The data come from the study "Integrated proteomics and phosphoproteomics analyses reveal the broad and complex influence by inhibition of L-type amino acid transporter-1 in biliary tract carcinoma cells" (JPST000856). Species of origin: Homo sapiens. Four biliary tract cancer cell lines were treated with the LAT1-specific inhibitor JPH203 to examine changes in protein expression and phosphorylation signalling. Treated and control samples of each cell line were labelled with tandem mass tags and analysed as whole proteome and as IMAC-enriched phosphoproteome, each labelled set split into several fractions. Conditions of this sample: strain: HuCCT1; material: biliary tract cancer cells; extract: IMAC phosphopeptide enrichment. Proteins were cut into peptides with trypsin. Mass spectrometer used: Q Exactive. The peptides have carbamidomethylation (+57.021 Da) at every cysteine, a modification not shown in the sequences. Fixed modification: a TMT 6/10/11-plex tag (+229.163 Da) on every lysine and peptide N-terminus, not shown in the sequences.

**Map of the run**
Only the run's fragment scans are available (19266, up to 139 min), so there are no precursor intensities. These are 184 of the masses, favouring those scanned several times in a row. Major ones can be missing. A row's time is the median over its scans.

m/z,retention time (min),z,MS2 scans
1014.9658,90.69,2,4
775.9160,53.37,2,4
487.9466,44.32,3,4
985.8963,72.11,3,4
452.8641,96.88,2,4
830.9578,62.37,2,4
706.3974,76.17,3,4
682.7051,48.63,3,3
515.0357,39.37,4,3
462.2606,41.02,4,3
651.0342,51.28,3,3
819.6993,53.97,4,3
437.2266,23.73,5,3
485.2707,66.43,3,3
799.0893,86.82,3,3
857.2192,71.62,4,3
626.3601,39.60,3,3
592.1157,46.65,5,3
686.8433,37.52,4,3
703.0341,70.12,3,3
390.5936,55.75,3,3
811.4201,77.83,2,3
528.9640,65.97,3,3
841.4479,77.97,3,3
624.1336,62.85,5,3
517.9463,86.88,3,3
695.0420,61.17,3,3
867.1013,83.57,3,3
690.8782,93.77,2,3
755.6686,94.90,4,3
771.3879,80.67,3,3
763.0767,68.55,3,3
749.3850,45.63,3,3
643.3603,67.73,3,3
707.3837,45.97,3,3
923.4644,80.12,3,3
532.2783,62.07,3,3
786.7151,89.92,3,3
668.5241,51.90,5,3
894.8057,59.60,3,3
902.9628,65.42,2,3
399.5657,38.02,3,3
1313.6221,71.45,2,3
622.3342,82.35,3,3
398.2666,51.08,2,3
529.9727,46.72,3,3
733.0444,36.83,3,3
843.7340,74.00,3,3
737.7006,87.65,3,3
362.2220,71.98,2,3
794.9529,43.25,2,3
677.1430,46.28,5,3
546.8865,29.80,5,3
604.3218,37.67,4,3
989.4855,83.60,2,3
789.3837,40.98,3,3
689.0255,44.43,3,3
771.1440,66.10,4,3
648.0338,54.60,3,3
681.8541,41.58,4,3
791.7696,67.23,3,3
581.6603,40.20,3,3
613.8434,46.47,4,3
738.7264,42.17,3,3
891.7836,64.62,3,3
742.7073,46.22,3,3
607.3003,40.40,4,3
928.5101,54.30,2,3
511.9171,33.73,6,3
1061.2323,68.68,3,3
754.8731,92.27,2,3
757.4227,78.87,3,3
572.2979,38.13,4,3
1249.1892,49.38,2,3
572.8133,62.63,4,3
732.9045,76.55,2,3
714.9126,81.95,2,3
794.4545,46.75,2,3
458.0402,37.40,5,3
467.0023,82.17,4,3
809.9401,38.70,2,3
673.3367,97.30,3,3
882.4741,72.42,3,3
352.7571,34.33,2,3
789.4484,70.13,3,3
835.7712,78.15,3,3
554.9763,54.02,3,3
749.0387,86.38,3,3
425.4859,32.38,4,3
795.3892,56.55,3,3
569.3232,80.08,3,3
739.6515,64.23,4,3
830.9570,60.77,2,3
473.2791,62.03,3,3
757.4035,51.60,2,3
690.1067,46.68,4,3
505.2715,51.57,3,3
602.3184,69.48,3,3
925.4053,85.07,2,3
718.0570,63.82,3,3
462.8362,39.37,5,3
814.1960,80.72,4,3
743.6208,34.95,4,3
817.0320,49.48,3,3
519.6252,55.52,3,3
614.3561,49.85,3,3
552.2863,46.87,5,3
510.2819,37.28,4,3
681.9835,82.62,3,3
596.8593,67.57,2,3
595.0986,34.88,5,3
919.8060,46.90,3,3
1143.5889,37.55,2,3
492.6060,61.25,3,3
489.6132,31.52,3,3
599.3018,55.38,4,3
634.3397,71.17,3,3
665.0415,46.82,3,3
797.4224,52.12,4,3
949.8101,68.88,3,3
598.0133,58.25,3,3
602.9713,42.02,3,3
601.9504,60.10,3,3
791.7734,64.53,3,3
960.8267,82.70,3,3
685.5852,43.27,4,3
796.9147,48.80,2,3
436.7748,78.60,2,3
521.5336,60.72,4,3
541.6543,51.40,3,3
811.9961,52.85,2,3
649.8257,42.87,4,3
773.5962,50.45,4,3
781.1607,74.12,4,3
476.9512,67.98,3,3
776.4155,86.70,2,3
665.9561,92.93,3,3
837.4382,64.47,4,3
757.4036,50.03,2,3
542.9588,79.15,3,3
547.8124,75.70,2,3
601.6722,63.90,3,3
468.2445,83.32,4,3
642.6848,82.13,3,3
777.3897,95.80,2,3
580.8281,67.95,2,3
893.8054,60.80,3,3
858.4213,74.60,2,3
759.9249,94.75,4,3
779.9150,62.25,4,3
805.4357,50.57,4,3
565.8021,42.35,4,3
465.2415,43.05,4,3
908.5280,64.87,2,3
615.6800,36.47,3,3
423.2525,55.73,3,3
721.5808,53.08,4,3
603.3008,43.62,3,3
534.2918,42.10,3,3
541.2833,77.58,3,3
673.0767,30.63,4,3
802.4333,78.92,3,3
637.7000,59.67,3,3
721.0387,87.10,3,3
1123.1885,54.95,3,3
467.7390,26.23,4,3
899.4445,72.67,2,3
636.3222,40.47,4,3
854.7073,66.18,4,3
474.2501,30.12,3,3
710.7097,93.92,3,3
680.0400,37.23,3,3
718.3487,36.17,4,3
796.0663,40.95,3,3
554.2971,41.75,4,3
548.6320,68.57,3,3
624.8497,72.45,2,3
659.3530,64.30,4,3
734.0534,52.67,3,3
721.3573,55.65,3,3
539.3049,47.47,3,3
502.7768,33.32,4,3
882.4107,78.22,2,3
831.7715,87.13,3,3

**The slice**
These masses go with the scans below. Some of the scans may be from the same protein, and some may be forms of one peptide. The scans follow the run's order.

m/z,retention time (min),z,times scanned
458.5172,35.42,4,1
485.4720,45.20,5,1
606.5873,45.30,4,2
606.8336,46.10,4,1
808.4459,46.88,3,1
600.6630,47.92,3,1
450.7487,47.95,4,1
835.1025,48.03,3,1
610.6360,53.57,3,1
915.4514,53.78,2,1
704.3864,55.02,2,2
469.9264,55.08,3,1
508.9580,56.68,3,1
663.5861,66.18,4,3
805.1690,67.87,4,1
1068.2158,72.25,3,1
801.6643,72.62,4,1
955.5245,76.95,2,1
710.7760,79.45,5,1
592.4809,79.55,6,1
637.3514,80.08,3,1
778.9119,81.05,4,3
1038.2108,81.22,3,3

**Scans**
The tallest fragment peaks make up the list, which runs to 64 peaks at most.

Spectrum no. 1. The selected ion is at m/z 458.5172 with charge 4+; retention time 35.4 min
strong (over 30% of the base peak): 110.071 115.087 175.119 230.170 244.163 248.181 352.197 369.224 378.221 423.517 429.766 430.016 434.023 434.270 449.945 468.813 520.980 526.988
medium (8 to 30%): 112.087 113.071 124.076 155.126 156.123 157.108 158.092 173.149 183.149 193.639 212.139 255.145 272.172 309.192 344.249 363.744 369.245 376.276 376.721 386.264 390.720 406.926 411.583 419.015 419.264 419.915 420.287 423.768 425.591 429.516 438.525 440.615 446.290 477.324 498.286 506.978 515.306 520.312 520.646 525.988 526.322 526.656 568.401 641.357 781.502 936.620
Peak identities: 175.119 (y1); 272.172 (y2); 369.224 (y3); 363.744 (y4^2); 420.287 (y5^2); 936.620 (y6); 468.813 (y6^2); 193.639 (b1^2); 157.108 (y1-18); 158.092 (y1-17); 255.145 (y2-17); 352.197 (y3-17); 498.286 (b2-17); 641.357 (b4-98); 434.023 (precursor-98^4); 568.401 (PIK internal); 112.087 (immonium R-17); 230.170 (tag ion); 434.270 (precursor-98^4 isotope)
Top candidate: RES[Phospho]GRPIKPPR 99%
Protein: Bromodomain-containing protein 2 (BRD2, P25440)

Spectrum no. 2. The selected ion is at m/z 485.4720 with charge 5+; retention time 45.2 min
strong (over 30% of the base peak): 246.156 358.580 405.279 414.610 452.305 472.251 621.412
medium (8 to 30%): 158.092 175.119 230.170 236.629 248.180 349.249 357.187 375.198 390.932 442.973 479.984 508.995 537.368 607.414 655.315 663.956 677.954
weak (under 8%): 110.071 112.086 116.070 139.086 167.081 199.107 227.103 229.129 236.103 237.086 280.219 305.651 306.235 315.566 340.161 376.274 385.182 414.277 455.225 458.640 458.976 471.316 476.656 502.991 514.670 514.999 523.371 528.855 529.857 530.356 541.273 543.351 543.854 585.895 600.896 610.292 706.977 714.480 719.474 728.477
Peak identities: 175.119 (y1); 246.156 (y2); 375.198 (y3); 472.251 (y4); 236.629 (y4^2); 315.566 (b2^3); 537.368 (b3^2); 358.580 (b3^3); 585.895 (b4^2); 390.932 (b4^3); 621.412 (b5^2); 414.610 (b5^3); 677.954 (b6^2); 452.305 (b6^3); 728.477 (b7^2); 514.999 (b8^3); 158.092 (y1-17); 229.129 (y2-17); 357.187 (y3-18); 455.225 (y4-17); 541.273 (y5-98); 655.315 (y6-98); 528.855 (b3-17^2); 719.474 (b7-18^2); 199.107 (EP-28 internal); 227.103 (EP internal); 112.086 (immonium R-17); 230.170 (tag ion)
Top candidate: KKEPAITSQNS[Phospho]PEAR 99%
Protein: Transcription elongation factor A protein 1 (TCEA1, P23193)

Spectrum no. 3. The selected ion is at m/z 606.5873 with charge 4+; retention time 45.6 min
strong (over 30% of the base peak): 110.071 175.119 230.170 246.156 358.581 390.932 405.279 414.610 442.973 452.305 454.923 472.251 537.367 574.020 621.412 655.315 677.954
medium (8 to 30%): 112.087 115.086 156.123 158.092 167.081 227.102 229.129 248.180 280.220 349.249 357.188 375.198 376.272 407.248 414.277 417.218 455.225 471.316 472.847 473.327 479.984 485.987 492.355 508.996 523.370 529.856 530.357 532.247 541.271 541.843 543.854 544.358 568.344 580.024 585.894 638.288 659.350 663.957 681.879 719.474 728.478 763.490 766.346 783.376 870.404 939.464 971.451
The same neutral mass as scan 2, in a different charge state and at about the same time. Shared peaks include scan 2's b5^3, b6^2, b6^3, b7^2, y1, y2, y3 and y4.
Peak identities: 175.119 (y1); 246.156 (y2); 375.198 (y3); 472.251 (y4); 472.847 (b2^2); 537.367 (b3^2); 358.581 (b3^3); 585.894 (b4^2); 390.932 (b4^3); 621.412 (b5^2); 414.610 (b5^3); 677.954 (b6^2); 452.305 (b6^3); 728.478 (b7^2); 485.987 (b7^3); 158.092 (y1-17); 229.129 (y2-17); 357.188 (y3-18); 455.225 (y4-17); 541.271 (y5-98); 655.315 (y6-98); 783.376 (y7-98); 870.404 (y8-98); 971.451 (y9-98); 719.474 (b7-18^2); 227.102 (EP internal); 112.087 (immonium R-17); 230.170 (tag ion)
Top candidate: KKEPAITSQNS[Phospho]PEAR 99%
Protein: Transcription elongation factor A protein 1 (TCEA1, P23193)

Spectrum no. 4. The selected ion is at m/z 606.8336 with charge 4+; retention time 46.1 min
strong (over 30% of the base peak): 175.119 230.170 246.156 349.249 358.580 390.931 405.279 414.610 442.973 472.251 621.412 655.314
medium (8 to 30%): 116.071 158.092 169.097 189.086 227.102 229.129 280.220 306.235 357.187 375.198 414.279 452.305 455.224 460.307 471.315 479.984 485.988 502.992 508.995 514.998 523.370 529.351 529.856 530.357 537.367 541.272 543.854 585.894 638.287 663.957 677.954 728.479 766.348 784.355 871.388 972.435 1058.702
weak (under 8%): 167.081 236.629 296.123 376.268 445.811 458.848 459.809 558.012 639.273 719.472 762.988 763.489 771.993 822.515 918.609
Peak identities: 175.119 (y1); 246.156 (y2); 375.198 (y3); 472.251 (y4); 236.629 (y4^2); 537.367 (b3^2); 358.580 (b3^3); 585.894 (b4^2); 390.931 (b4^3); 621.412 (b5^2); 414.610 (b5^3); 677.954 (b6^2); 452.305 (b6^3); 728.479 (b7^2); 485.988 (b7^3); 771.993 (b8^2); 514.998 (b8^3); 158.092 (y1-17); 229.129 (y2-17); 357.187 (y3-18); 455.224 (y4-17); 541.272 (y5-98); 655.314 (y6-98); 719.472 (b7-18^2); 762.988 (b8-18^2); 169.097 (PA internal); 189.086 (TS internal); 227.102 (EP internal); 230.170 (tag ion); 763.489 (b8-18^2 isotope)
Top candidate: KKEPAITSQNS[Phospho]PEAR at M+1 75% or KKEPAITS[Phospho]Q[Deamidated]NSPEAR 10% or KKEPAITS[Phospho]QN[Deamidated]SPEAR 10%
Protein: Transcription elongation factor A protein 1 (TCEA1, P23193)

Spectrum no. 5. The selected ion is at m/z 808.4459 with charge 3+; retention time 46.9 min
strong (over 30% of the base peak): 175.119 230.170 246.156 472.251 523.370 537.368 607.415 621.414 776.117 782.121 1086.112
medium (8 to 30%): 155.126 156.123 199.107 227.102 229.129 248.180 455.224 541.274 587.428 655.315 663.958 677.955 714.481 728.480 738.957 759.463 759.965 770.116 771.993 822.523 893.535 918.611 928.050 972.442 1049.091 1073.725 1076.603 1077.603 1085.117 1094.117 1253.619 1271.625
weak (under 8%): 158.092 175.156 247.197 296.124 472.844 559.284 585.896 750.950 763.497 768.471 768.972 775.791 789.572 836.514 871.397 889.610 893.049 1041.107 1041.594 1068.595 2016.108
Same neutral mass as scan 3, at another charge. Shared peaks include scan 3's b3^2, b4^2, b5^2, b6^2, b7^2, y1, y2 and y4.
Peak identities: 175.119 (y1); 246.156 (y2); 472.251 (y4); 587.428 (b1); 472.844 (b2^2); 1073.725 (b3); 537.368 (b3^2); 585.896 (b4^2); 621.414 (b5^2); 677.955 (b6^2); 728.480 (b7^2); 771.993 (b8^2); 893.049 (b10^2); 158.092 (y1-17); 229.129 (y2-17); 455.224 (y4-17); 541.274 (y5-98); 655.315 (y6-98); 775.791 (precursor-98^3); 230.170 (tag ion)
Top candidate: KKEPAITSQNS[Phospho]PEAR 99%
Protein: Transcription elongation factor A protein 1 (TCEA1, P23193)

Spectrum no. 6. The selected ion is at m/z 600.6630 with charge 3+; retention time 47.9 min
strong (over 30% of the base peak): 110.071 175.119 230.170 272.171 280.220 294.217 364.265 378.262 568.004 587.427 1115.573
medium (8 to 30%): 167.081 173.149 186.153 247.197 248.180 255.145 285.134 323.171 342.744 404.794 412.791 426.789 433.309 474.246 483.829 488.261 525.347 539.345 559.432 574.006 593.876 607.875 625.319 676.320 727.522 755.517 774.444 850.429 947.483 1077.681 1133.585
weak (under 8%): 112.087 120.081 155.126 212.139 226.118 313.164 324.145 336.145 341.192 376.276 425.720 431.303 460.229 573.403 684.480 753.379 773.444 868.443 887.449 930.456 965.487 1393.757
Peak identities: 175.119 (y1); 272.171 (y2); 587.427 (b1); 294.217 (b1^2); 684.480 (b2); 342.744 (b2^2); 755.517 (b3); 378.262 (b3^2); 426.789 (b4^2); 1077.681 (b6); 539.345 (b6^2); 607.875 (b7^2); 255.145 (y2-17); 341.192 (y3-98); 488.261 (y4-98); 625.319 (y5-98); 313.164 (y5-98^2); 753.379 (y6-98); 850.429 (y7-98); 425.720 (y7-98^2); 947.483 (y8-98); 474.246 (y8-98^2); 1115.573 (y10-98); 559.432 (a1); 727.522 (a3); 568.004 (precursor-98^3); 226.118 (PQ internal); 285.134 (HF internal); 323.171 (PPQ internal); 460.229 (PPQH internal); 110.071 (immonium H); 112.087 (immonium R-17); 120.081 (immonium F); 230.170 (tag ion)
Top candidate: KPAPPQHFS[Phospho]PR 99%
Protein: Ubiquitin carboxyl-terminal hydrolase 36 (USP36, Q9P275)

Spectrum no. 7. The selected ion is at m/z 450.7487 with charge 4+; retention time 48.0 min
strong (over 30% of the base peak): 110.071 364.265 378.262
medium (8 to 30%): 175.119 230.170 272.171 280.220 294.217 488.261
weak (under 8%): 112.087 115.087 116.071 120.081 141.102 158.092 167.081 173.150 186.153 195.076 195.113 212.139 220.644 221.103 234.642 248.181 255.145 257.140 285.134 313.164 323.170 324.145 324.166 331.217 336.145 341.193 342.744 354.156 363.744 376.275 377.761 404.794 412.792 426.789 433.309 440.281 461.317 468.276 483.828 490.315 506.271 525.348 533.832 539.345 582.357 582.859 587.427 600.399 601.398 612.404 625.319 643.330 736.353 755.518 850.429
The same neutral mass as scan 6, in a different charge state and at about the same time. Shared peaks include scan 6's b1^2, b2^2, b3, b3^2, b4^2, b6^2, y1 and y2.
Peak identities: 175.119 (y1); 272.171 (y2); 587.427 (b1); 294.217 (b1^2); 342.744 (b2^2); 755.518 (b3); 378.262 (b3^2); 426.789 (b4^2); 539.345 (b6^2); 158.092 (y1-17); 255.145 (y2-17); 341.193 (y3-98); 488.261 (y4-98); 625.319 (y5-98); 313.164 (y5-98^2); 850.429 (y7-98); 195.113 (PP internal); 257.140 (HF-28 internal); 285.134 (HF internal); 323.170 (PPQ internal); 110.071 (immonium H); 112.087 (immonium R-17); 120.081 (immonium F); 230.170 (tag ion)
Top candidate: KPAPPQHFS[Phospho]PR 99%
Protein: Ubiquitin carboxyl-terminal hydrolase 36 (USP36, Q9P275)

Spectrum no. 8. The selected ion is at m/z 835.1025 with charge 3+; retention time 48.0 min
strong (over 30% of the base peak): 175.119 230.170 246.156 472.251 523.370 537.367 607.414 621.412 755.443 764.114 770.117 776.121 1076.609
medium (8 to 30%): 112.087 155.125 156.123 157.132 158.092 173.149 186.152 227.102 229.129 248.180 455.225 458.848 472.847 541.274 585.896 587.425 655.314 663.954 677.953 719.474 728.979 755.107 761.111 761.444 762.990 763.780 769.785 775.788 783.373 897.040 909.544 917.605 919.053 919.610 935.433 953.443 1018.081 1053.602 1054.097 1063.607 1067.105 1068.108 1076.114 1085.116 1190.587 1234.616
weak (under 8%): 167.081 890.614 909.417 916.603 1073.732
Compared with scan 2, this peptide measures about 79.96 Da heavier. Recurring here: that scan's b3^2, b4^2, b5^2, b6^2, y1, y2 and y4.
Peak identities: 175.119 (y1); 246.156 (y2); 472.251 (y4); 587.425 (b1); 472.847 (b2^2); 1073.732 (b3); 537.367 (b3^2); 585.896 (b4^2); 621.412 (b5^2); 677.953 (b6^2); 158.092 (y1-17); 229.129 (y2-17); 455.225 (y4-17); 541.274 (y5-98); 655.314 (y6-98); 783.373 (y7-98); 719.474 (b7-98^2); 762.990 (b8-98^2); 112.087 (immonium R-17); 230.170 (tag ion)
Top candidate: KKEPAIT[Phospho]SQNS[Phospho]PEAR 65% or KKEPAITS[Phospho]QNS[Phospho]PEAR 35%
Protein: Transcription elongation factor A protein 1 (TCEA1, P23193)

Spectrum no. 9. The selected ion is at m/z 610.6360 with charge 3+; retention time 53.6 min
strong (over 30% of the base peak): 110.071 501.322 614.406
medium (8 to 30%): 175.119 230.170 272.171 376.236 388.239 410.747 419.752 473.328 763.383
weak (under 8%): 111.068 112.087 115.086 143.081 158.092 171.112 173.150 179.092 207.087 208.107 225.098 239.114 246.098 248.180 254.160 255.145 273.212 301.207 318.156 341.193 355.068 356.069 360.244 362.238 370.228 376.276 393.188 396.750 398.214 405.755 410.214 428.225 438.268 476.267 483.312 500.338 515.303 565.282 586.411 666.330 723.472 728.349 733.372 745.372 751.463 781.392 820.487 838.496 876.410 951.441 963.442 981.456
Peak identities: 175.119 (y1); 272.171 (y2); 301.207 (b1); 388.239 (b2); 501.322 (b3); 614.406 (b4); 751.463 (b5); 376.236 (b5^2); 838.496 (b6); 419.752 (b6^2); 158.092 (y1-17); 254.160 (y2-18); 255.145 (y2-17); 341.193 (y3-98); 428.225 (y4-98); 565.282 (y5-98); 666.330 (y6-98); 763.383 (y7-98); 981.456 (y9-98); 370.228 (b2-18); 483.312 (b3-18); 820.487 (b6-18); 410.747 (b6-18^2); 476.267 (b7-18^2); 273.212 (a1); 360.244 (a2); 473.328 (a3); 586.411 (a4); 723.472 (a5); 207.087 (HS-18 internal); 225.098 (HS internal); 239.114 (TH internal); 110.071 (immonium H); 112.087 (immonium R-17); 230.170 (tag ion)
Top candidate: ASLLHSMPTHSS[Phospho]PR 95%
Protein: CLIP-associating protein 2 (CLASP2, O75122)

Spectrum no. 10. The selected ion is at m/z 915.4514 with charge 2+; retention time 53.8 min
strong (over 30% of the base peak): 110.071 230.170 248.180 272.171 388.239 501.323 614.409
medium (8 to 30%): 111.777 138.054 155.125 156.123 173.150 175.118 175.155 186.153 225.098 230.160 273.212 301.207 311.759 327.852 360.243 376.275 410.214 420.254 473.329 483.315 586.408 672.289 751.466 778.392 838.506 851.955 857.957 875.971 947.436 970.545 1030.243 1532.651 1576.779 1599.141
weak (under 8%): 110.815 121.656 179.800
The same neutral mass as scan 9, at another charge and at about the same time. Shared peaks include that scan's b1, b2, b3, b4, b5, y1 and y2.
Peak identities: 175.118 (y1); 272.171 (y2); 301.207 (b1); 388.239 (b2); 501.323 (b3); 614.409 (b4); 751.466 (b5); 483.315 (b3-18); 273.212 (a1); 360.243 (a2); 473.329 (a3); 586.408 (a4); 225.098 (HS internal); 110.071 (immonium H); 230.170 (tag ion)
Top candidate: ASLLHSMPTHSS[Phospho]PR 85% or ASLLHSMPTHS[Phospho]SPR 5% or ASLLHSMPT[Phospho]HSSPR 5%
Protein: CLIP-associating protein 2 (CLASP2, O75122)

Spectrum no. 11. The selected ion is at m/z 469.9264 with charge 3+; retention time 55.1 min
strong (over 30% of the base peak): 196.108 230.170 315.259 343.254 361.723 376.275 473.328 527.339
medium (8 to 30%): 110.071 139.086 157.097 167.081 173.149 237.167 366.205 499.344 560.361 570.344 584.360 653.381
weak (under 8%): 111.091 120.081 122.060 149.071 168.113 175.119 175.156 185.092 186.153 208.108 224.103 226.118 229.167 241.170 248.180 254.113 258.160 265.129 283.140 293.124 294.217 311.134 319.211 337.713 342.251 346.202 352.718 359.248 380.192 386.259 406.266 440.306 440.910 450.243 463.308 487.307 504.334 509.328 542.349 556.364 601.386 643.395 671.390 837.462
Peak identities: 376.275 (y1); 473.328 (y2); 237.167 (y2^2); 560.361 (y3); 343.254 (b1); 440.306 (b2); 527.339 (b3); 584.360 (b4); 359.248 (y1-17); 542.349 (y3-18); 509.328 (b3-18); 653.381 (b5-98); 837.462 (b7-98); 315.259 (a1); 499.344 (a3); 556.364 (a4); 157.097 (PS-28 internal); 167.081 (PS-18 internal); 185.092 (PS internal); 230.170 (tag ion)
Top candidate: LPSGS[Phospho]PSPK 80% or LPSGSPS[Phospho]PK 20%
Protein: Ubiquitin carboxyl-terminal hydrolase 36 (USP36, Q9P275)

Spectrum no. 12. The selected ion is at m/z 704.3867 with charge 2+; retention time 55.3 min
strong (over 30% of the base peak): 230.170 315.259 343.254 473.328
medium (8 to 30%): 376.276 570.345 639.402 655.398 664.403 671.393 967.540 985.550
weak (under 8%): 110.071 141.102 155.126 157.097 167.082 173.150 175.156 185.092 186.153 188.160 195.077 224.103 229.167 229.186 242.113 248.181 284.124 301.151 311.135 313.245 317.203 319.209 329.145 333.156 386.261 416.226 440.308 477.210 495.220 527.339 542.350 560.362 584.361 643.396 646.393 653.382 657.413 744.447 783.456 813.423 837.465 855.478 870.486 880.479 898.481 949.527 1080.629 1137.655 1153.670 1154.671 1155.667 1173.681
Peak identities: 376.276 (y1); 473.328 (y2); 343.254 (b1); 440.308 (b2); 527.339 (b3); 584.361 (b4); 671.393 (b5); 542.350 (y3-98); 639.402 (y4-98); 783.456 (y6-98); 870.486 (y7-98); 967.540 (y8-98); 653.382 (b5-18); 837.465 (b7-98); 315.259 (a1); 643.396 (a5); 655.398 (precursor-98^2); 157.097 (PS-28 internal); 167.082 (PS-18 internal); 185.092 (PS internal); 224.103 (PSG-18 internal); 242.113 (PSG internal); 329.145 (PSGS internal); 230.170 (tag ion)
Top candidate: LPSGSPS[Phospho]PK 55% or LPSGS[Phospho]PSPK 40%
Protein: Ubiquitin carboxyl-terminal hydrolase 36 (USP36, Q9P275)

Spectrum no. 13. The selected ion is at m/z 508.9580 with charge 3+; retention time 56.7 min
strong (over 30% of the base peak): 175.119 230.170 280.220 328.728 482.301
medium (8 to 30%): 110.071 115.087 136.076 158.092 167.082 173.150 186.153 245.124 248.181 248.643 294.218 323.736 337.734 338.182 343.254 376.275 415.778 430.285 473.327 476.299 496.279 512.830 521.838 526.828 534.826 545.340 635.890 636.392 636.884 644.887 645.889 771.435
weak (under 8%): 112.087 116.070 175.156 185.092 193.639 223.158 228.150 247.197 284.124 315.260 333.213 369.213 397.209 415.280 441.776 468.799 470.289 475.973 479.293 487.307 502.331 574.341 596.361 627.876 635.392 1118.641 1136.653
Peak identities: 175.119 (y1); 545.340 (y5); 771.435 (y7); 294.218 (b1^2); 158.092 (y1-17); 245.124 (y2-17); 328.728 (b2-98^2); 441.776 (b4-98^2); 470.289 (b5-98^2); 526.828 (b6-98^2); 476.299 (precursor-98^3); 284.124 (PEG internal); 397.209 (PEGL internal); 112.087 (immonium R-17); 230.170 (tag ion)
Top candidate: KS[Phospho]PEGLISR 90%
Protein: Ubiquitin carboxyl-terminal hydrolase 36 (USP36, Q9P275)

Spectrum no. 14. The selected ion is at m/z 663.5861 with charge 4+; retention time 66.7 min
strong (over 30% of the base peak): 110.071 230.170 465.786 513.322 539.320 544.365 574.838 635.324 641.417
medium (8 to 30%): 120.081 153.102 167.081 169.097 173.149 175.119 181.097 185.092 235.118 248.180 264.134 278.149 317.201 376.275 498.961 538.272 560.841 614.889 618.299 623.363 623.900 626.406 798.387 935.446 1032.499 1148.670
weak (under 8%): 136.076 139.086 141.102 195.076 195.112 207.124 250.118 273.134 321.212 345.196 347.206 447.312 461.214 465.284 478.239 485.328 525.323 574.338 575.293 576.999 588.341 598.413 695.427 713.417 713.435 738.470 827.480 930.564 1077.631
Peak identities: 376.275 (y1); 447.312 (y2); 544.365 (y3); 641.417 (y4); 321.212 (y4^2); 738.470 (y5); 317.201 (b1); 513.322 (b3); 626.406 (b4); 713.435 (b5); 827.480 (b6); 695.427 (b5-18); 485.328 (a3); 598.413 (a4); 230.170 (tag ion)
Top candidate: SPVLSNTTTEPASTMS[Phospho]PPPAK 35% or SPVLSNT[Phospho]TTEPASTMSPPPAK 20% or SPVLSNTT[Phospho]TEPASTMSPPPAK 10% or SPVLSNTTTEPAS[Phospho]TMSPPPAK 10%
Protein: Ubiquitin carboxyl-terminal hydrolase 36 (USP36, Q9P275), if the peptide is right

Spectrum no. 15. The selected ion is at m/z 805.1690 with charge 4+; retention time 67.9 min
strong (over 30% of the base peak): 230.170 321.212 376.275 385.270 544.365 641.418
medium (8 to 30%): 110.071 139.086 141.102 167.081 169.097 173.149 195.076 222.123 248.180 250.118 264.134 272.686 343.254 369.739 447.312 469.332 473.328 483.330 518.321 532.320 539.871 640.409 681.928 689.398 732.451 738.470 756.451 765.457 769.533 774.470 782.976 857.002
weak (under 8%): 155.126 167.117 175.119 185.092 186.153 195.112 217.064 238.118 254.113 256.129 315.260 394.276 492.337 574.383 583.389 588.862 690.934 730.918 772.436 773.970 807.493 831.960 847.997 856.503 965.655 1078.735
Peak identities: 376.275 (y1); 447.312 (y2); 544.365 (y3); 272.686 (y3^2); 641.418 (y4); 321.212 (y4^2); 738.470 (y5); 369.739 (y5^2); 343.254 (b1); 532.320 (b5^2); 588.862 (b6^2); 689.398 (b8^2); 807.493 (y6-98); 769.533 (b3-98); 385.270 (b3-98^2); 965.655 (b5-98); 483.330 (b5-98^2); 1078.735 (b6-98); 539.871 (b6-98^2); 583.389 (b7-98^2); 640.409 (b8-98^2); 690.934 (b9-98^2); 730.918 (b9-18^2); 831.960 (b11-18^2); 856.503 (b12-98^2); 315.260 (a1); 141.102 (PA-28 internal); 167.117 (PP-28 internal); 169.097 (PA internal); 195.112 (PP internal); 238.118 (PAS-18 internal); 256.129 (PAS internal); 230.170 (tag ion); 857.002 (b12-98^2 isotope)
Top candidate: LKS[Phospho]PVLSNTTTEPASTM[Oxidation]S[Phospho]PPPAK 75% or LKS[Phospho]PVLSNTTTEPAS[Phospho]TM[Oxidation]SPPPAK 10% or LKS[Phospho]PVLSNTTTEPAST[Phospho]M[Oxidation]SPPPAK 5%
Protein: Ubiquitin carboxyl-terminal hydrolase 36 (USP36, Q9P275)

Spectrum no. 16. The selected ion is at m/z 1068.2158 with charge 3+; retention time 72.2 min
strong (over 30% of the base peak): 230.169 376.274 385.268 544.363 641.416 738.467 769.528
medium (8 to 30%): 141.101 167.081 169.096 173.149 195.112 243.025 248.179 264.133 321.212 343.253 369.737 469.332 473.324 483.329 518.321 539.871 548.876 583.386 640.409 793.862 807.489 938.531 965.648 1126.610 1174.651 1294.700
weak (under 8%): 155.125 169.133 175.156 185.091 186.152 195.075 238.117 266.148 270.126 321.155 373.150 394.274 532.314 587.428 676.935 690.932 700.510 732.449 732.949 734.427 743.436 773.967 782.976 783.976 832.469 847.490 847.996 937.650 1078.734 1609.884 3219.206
Peak identities: 376.274 (y1); 544.363 (y3); 641.416 (y4); 321.212 (y4^2); 738.467 (y5); 369.737 (y5^2); 343.253 (b1); 700.510 (b2); 532.314 (b5^2); 807.489 (y6-98); 938.531 (y7-98); 1126.610 (y9-98); 1294.700 (y11-98); 769.528 (b3-98); 385.268 (b3-98^2); 965.648 (b5-98); 483.329 (b5-98^2); 1078.734 (b6-98); 539.871 (b6-98^2); 583.386 (b7-98^2); 640.409 (b8-98^2); 690.932 (b9-98^2); 141.101 (PA-28 internal); 169.096 (PA internal); 195.112 (PP internal); 266.148 (PPA internal); 230.169 (tag ion)
Top candidate: LKS[Phospho]PVLSNTTTEPASTMS[Phospho]PPPAK at M+1 99%
Protein: Ubiquitin carboxyl-terminal hydrolase 36 (USP36, Q9P275)

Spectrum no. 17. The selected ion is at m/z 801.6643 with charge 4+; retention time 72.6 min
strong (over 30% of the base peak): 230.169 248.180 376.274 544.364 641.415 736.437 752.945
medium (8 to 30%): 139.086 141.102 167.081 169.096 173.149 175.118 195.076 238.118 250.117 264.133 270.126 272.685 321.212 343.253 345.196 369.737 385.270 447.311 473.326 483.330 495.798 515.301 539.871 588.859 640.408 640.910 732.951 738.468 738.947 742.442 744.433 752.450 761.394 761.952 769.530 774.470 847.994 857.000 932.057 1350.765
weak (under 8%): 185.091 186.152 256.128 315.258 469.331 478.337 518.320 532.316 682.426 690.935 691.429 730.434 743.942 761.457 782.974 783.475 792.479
Peak identities: 376.274 (y1); 447.311 (y2); 544.364 (y3); 272.685 (y3^2); 641.415 (y4); 321.212 (y4^2); 738.468 (y5); 369.737 (y5^2); 343.253 (b1); 532.316 (b5^2); 588.859 (b6^2); 769.530 (b3-98); 385.270 (b3-98^2); 483.330 (b5-98^2); 539.871 (b6-98^2); 640.408 (b8-98^2); 690.935 (b9-98^2); 315.258 (a1); 238.118 (PAS-18 internal); 256.128 (PAS internal); 230.169 (tag ion); 640.910 (b8-98^2 isotope)
Top candidate: LKS[Phospho]PVLSNTTTEPASTMS[Phospho]PPPAK at M+2 45% or LKS[Phospho]PVLSNTTT[Phospho]EPASTMSPPPAK at M+2 15% or LKS[Phospho]PVLSNTTTEPAS[Phospho]TMSPPPAK at M+2 15% or LKS[Phospho]PVLSNTT[Phospho]TEPASTMSPPPAK at M+2 10%
Protein: Ubiquitin carboxyl-terminal hydrolase 36 (USP36, Q9P275)

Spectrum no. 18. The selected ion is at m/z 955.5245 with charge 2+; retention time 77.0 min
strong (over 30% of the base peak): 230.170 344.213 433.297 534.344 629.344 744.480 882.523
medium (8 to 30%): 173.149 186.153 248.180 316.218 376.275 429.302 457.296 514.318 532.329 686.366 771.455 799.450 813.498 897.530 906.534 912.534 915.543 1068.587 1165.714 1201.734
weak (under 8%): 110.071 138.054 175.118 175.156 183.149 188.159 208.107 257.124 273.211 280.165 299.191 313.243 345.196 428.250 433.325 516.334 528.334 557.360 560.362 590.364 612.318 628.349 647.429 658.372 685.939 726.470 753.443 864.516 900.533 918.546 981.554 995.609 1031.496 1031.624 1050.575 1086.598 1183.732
Peak identities: 376.275 (y1); 433.297 (y2); 534.344 (y3); 647.429 (y4); 744.480 (y5); 344.213 (b1); 457.296 (b2); 514.318 (b3); 629.344 (b4); 686.366 (b5); 799.450 (b6); 912.534 (b7); 516.334 (y3-18); 726.470 (y5-18); 813.498 (y6-18); 900.533 (y7-98); 1183.732 (y10-98); 612.318 (b4-17); 981.554 (b8-98); 1068.587 (b9-98); 316.218 (a1); 429.302 (a2); 658.372 (a5); 771.455 (a6); 906.534 (precursor-98^2); 230.170 (tag ion)
Top candidate: NIGN[Deamidated]GIIS[Phospho]SPLTGK 90%
Protein: Ubiquitin carboxyl-terminal hydrolase 36 (USP36, Q9P275)

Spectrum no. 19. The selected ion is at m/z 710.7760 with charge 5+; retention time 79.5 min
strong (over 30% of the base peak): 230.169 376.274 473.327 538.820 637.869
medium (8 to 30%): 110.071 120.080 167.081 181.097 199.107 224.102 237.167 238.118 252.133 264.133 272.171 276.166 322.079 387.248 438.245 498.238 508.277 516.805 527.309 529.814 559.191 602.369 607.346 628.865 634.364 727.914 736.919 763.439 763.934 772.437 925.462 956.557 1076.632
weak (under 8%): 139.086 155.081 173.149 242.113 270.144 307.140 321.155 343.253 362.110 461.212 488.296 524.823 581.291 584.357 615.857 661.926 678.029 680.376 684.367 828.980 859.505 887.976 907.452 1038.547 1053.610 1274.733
Peak identities: 376.274 (y1); 473.327 (y2); 237.167 (y2^2); 602.369 (y3); 859.505 (y6); 956.557 (y7); 1053.610 (y8); 527.309 (y8^2); 387.248 (b3^2); 488.296 (b5^2); 1076.632 (b6); 538.820 (b6^2); 1274.733 (b8); 637.869 (b8^2); 736.919 (b10^2); 772.437 (b11^2); 828.980 (b12^2); 584.357 (y3-18); 529.814 (b6-18^2); 628.865 (b8-18^2); 727.914 (b10-18^2); 763.439 (b11-18^2); 155.081 (PG internal); 181.097 (TP-18 internal); 199.107 (TP internal); 224.102 (PGS-18 internal); 242.113 (PGS internal); 252.133 (PPG internal); 270.144 (PTA internal); 322.079 (PGS[Phospho] internal); 362.110 (S[Phospho]PP internal); 581.291 (PPGSLE internal); 230.169 (tag ion); 763.934 (b11-18^2 isotope)
Top candidate: KADTTTPTPTAILAPGS[Phospho]PAS[Phospho]PPGSLEPK 90%
Protein: Bromodomain-containing protein 2 (BRD2, P25440)

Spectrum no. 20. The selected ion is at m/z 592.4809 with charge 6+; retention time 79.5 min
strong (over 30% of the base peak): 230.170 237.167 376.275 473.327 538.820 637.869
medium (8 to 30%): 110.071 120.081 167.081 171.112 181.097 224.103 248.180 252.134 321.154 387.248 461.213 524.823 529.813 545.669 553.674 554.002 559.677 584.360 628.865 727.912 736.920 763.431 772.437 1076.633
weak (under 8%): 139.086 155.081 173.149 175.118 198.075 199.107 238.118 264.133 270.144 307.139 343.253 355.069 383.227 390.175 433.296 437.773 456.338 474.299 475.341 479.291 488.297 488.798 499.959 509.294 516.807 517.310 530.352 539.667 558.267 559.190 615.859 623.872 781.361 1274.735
The same neutral mass as scan 19, at another charge and at about the same time. Recurring here: scan 19's b6^2, b8, b8^2, b10^2, b11^2, y1, y2 and y2^2.
Peak identities: 376.275 (y1); 473.327 (y2); 237.167 (y2^2); 387.248 (b3^2); 437.773 (b4^2); 488.297 (b5^2); 1076.633 (b6); 538.820 (b6^2); 1274.735 (b8); 637.869 (b8^2); 736.920 (b10^2); 772.437 (b11^2); 584.360 (y3-18); 479.291 (b5-18^2); 529.813 (b6-18^2); 628.865 (b8-18^2); 727.912 (b10-18^2); 763.431 (b11-18^2); 155.081 (PG internal); 171.112 (TP-28 internal); 181.097 (TP-18 internal); 199.107 (TP internal); 252.134 (PPG internal); 270.144 (PTA internal); 383.227 (PTAI internal); 230.170 (tag ion); 488.798 (b5^2 isotope)
Top candidate: KADTTTPTPTAILAPGS[Phospho]PAS[Phospho]PPGSLEPK 60% or KADTTTPTPTAILAPGS[Phospho]PASPPGS[Phospho]LEPK 10% or KADTTTPTPTAILAPGSPAS[Phospho]PPGS[Phospho]LEPK 10%
Protein: Bromodomain-containing protein 2 (BRD2, P25440), if the peptide is right

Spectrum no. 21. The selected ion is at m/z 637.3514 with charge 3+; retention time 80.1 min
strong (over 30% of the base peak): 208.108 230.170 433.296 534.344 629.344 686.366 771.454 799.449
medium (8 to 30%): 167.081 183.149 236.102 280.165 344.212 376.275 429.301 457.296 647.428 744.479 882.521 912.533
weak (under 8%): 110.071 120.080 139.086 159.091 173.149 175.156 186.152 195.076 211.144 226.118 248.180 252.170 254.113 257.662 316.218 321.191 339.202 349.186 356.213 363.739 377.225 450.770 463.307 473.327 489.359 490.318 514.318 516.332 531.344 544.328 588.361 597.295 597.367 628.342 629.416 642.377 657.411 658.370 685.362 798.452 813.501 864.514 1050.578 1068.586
Same neutral mass as scan 18, at another charge, but 3 min later. Recurring here: scan 18's b5, b6, b7, y1, y2, y3, y4 and y5.
Peak identities: 376.275 (y1); 433.296 (y2); 534.344 (y3); 647.428 (y4); 744.479 (y5); 344.212 (b1); 457.296 (b2); 514.318 (b3); 629.344 (b4); 686.366 (b5); 799.449 (b6); 912.533 (b7); 516.332 (y3-18); 629.416 (y4-18); 363.739 (y5-18^2); 813.501 (y6-18); 450.770 (y7-98^2); 1068.586 (b9-98); 316.218 (a1); 429.301 (a2); 658.370 (a5); 771.454 (a6); 183.149 (PL-28 internal); 211.144 (PL internal); 230.170 (tag ion)
Top candidate: NIGN[Deamidated]GIIS[Phospho]SPLTGK 90%
Protein: Ubiquitin carboxyl-terminal hydrolase 36 (USP36, Q9P275)

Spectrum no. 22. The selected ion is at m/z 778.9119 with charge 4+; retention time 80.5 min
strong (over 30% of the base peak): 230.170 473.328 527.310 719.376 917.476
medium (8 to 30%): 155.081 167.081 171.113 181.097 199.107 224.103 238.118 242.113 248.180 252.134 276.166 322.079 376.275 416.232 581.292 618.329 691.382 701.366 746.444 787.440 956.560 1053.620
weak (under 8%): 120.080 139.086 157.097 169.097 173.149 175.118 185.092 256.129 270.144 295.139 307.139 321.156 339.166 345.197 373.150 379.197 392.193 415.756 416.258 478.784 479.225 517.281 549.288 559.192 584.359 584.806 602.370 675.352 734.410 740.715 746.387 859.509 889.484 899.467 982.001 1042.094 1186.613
Peak identities: 376.275 (y1); 473.328 (y2); 602.370 (y3); 859.509 (y6); 956.560 (y7); 478.784 (y7^2); 1053.620 (y8); 527.310 (y8^2); 416.232 (b2); 517.281 (b3); 618.329 (b4); 719.376 (b5); 917.476 (b7); 584.359 (y3-18); 701.366 (b5-18); 899.467 (b7-18); 691.382 (a5); 889.484 (a7); 155.081 (PG internal); 157.097 (SP-28 internal); 167.081 (SP-18 internal); 169.097 (AP internal); 171.113 (TP-28 internal); 181.097 (TP-18 internal); 185.092 (SP internal); 199.107 (TP internal); 224.103 (PGS-18 internal); 238.118 (SPA-18 internal); 242.113 (PGS internal); 252.134 (PPG internal); 256.129 (SPA internal); 339.166 (PGSP internal); 479.225 (T[Phospho]AIL internal); 581.292 (PPGSLE internal); 230.170 (tag ion)
Top candidate: ADTTTPTPT[Phospho]AILAPGSPASPPGSLEPK 45% or ADTTTPTPTAILAPGS[Phospho]PASPPGSLEPK 25% or ADTTTPTPTAILAPGSPAS[Phospho]PPGSLEPK 10% or ADTTTPT[Phospho]PTAILAPGSPASPPGSLEPK 5%
Protein: Bromodomain-containing protein 2 (BRD2, P25440)

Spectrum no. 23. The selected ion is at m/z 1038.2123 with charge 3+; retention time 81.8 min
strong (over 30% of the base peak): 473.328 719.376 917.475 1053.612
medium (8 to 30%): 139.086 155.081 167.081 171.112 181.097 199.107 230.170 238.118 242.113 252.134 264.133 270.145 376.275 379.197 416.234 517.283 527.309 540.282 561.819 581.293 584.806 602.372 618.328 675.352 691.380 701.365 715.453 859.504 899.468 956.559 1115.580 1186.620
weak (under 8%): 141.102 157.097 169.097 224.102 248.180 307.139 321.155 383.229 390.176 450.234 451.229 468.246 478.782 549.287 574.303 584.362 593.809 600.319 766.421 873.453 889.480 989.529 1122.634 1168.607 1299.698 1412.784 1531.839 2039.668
Compared with scan 19, the neutral mass is about 437.23 Da lighter. Recurring here: scan 19's y1, y2, y3, y6, y7, y8 and y8^2.
Peak identities: 376.275 (y1); 473.328 (y2); 602.372 (y3); 715.453 (y4); 859.504 (y6); 956.559 (y7); 478.782 (y7^2); 1053.612 (y8); 527.309 (y8^2); 416.234 (b2); 517.283 (b3); 618.328 (b4); 719.376 (b5); 917.475 (b7); 1115.580 (b9); 1186.620 (b10); 1299.698 (b11); 1412.784 (b12); 584.362 (y3-18); 1122.634 (y9-98); 561.819 (y9-98^2); 1531.839 (y14-98); 766.421 (y14-98^2); 600.319 (b4-18); 701.365 (b5-18); 899.468 (b7-18); 1168.607 (b10-18); 691.380 (a5); 889.480 (a7); 141.102 (AP-28 internal); 155.081 (PG internal); 169.097 (AP internal); 171.112 (TP-28 internal); 181.097 (TP-18 internal); 199.107 (TP internal); 224.102 (PGS-18 internal); 242.113 (PGS internal); 252.134 (PPG internal); 270.145 (PTA internal); 383.229 (PTAI internal); 468.246 (PTPTA internal); 581.293 (PPGSLE internal); 230.170 (tag ion)
Top candidate: ADTTTPTPTAILAPGSPAS[Phospho]PPGSLEPK 95%
Protein: Bromodomain-containing protein 2 (BRD2, P25440)

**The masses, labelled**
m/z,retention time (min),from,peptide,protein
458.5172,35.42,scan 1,RES[Phospho]GRPIKPPR,BRD2
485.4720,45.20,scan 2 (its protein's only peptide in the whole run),KKEPAITSQNS[Phospho]PEAR,TCEA1 (rests on one peptide)
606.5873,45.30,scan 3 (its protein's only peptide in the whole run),KKEPAITSQNS[Phospho]PEAR,TCEA1 (rests on one peptide)
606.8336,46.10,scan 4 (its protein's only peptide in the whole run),KKEPAITSQNS[Phospho]PEAR at M+1 (modification uncertain),TCEA1 (rests on one peptide)
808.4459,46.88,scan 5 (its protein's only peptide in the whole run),KKEPAITSQNS[Phospho]PEAR,TCEA1 (rests on one peptide)
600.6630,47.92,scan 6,KPAPPQHFS[Phospho]PR,USP36
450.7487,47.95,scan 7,KPAPPQHFS[Phospho]PR,USP36
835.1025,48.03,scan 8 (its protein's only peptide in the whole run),KKEPAIT[Phospho]SQNS[Phospho]PEAR (site uncertain),TCEA1 (rests on one peptide)
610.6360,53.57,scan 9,ASLLHSMPTHSS[Phospho]PR,CLASP2
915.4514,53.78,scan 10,ASLLHSMPTHSS[Phospho]PR (site uncertain),CLASP2
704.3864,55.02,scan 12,LPSGSPS[Phospho]PK (site uncertain),USP36
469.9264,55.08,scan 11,LPSGS[Phospho]PSPK (site uncertain),USP36
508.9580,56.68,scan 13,KS[Phospho]PEGLISR,USP36
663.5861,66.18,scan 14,SPVLSNTTTEPASTMS[Phospho]PPPAK (only a guess),"USP36, if the peptide is right"
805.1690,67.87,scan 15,LKS[Phospho]PVLSNTTTEPASTM[Oxidation]S[Phospho]PPPAK (site uncertain),USP36
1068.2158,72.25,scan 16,LKS[Phospho]PVLSNTTTEPASTMS[Phospho]PPPAK at M+1,USP36
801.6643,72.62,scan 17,LKS[Phospho]PVLSNTTTEPASTMS[Phospho]PPPAK at M+2 (site uncertain),USP36
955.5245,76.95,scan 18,NIGN[Deamidated]GIIS[Phospho]SPLTGK,USP36
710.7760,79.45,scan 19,KADTTTPTPTAILAPGS[Phospho]PAS[Phospho]PPGSLEPK,BRD2
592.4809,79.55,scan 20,KADTTTPTPTAILAPGS[Phospho]PAS[Phospho]PPGSLEPK (uncertain),"BRD2, if the peptide is right"
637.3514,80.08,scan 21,NIGN[Deamidated]GIIS[Phospho]SPLTGK,USP36
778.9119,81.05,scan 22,ADTTTPTPT[Phospho]AILAPGSPASPPGSLEPK (site uncertain),BRD2
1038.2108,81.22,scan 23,ADTTTPTPTAILAPGSPAS[Phospho]PPGSLEPK,BRD2

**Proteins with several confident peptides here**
- Scans 1, 19, 22 and 23: 3 peptides of Bromodomain-containing protein 2 (BRD2, P25440). These scans cover residues 282-309 and 318-328 of its 801 residues. Scan 20 may belong here too.
- Scans 6, 7, 11, 12, 13, 15, 16, 17, 18 and 21: 5 peptides of Ubiquitin carboxyl-terminal hydrolase 36 (USP36, Q9P275). These scans cover residues 428-436, 456-469, 509-517, 538-548 and 665-687 of its 1123 residues. Scan 14 may belong here too.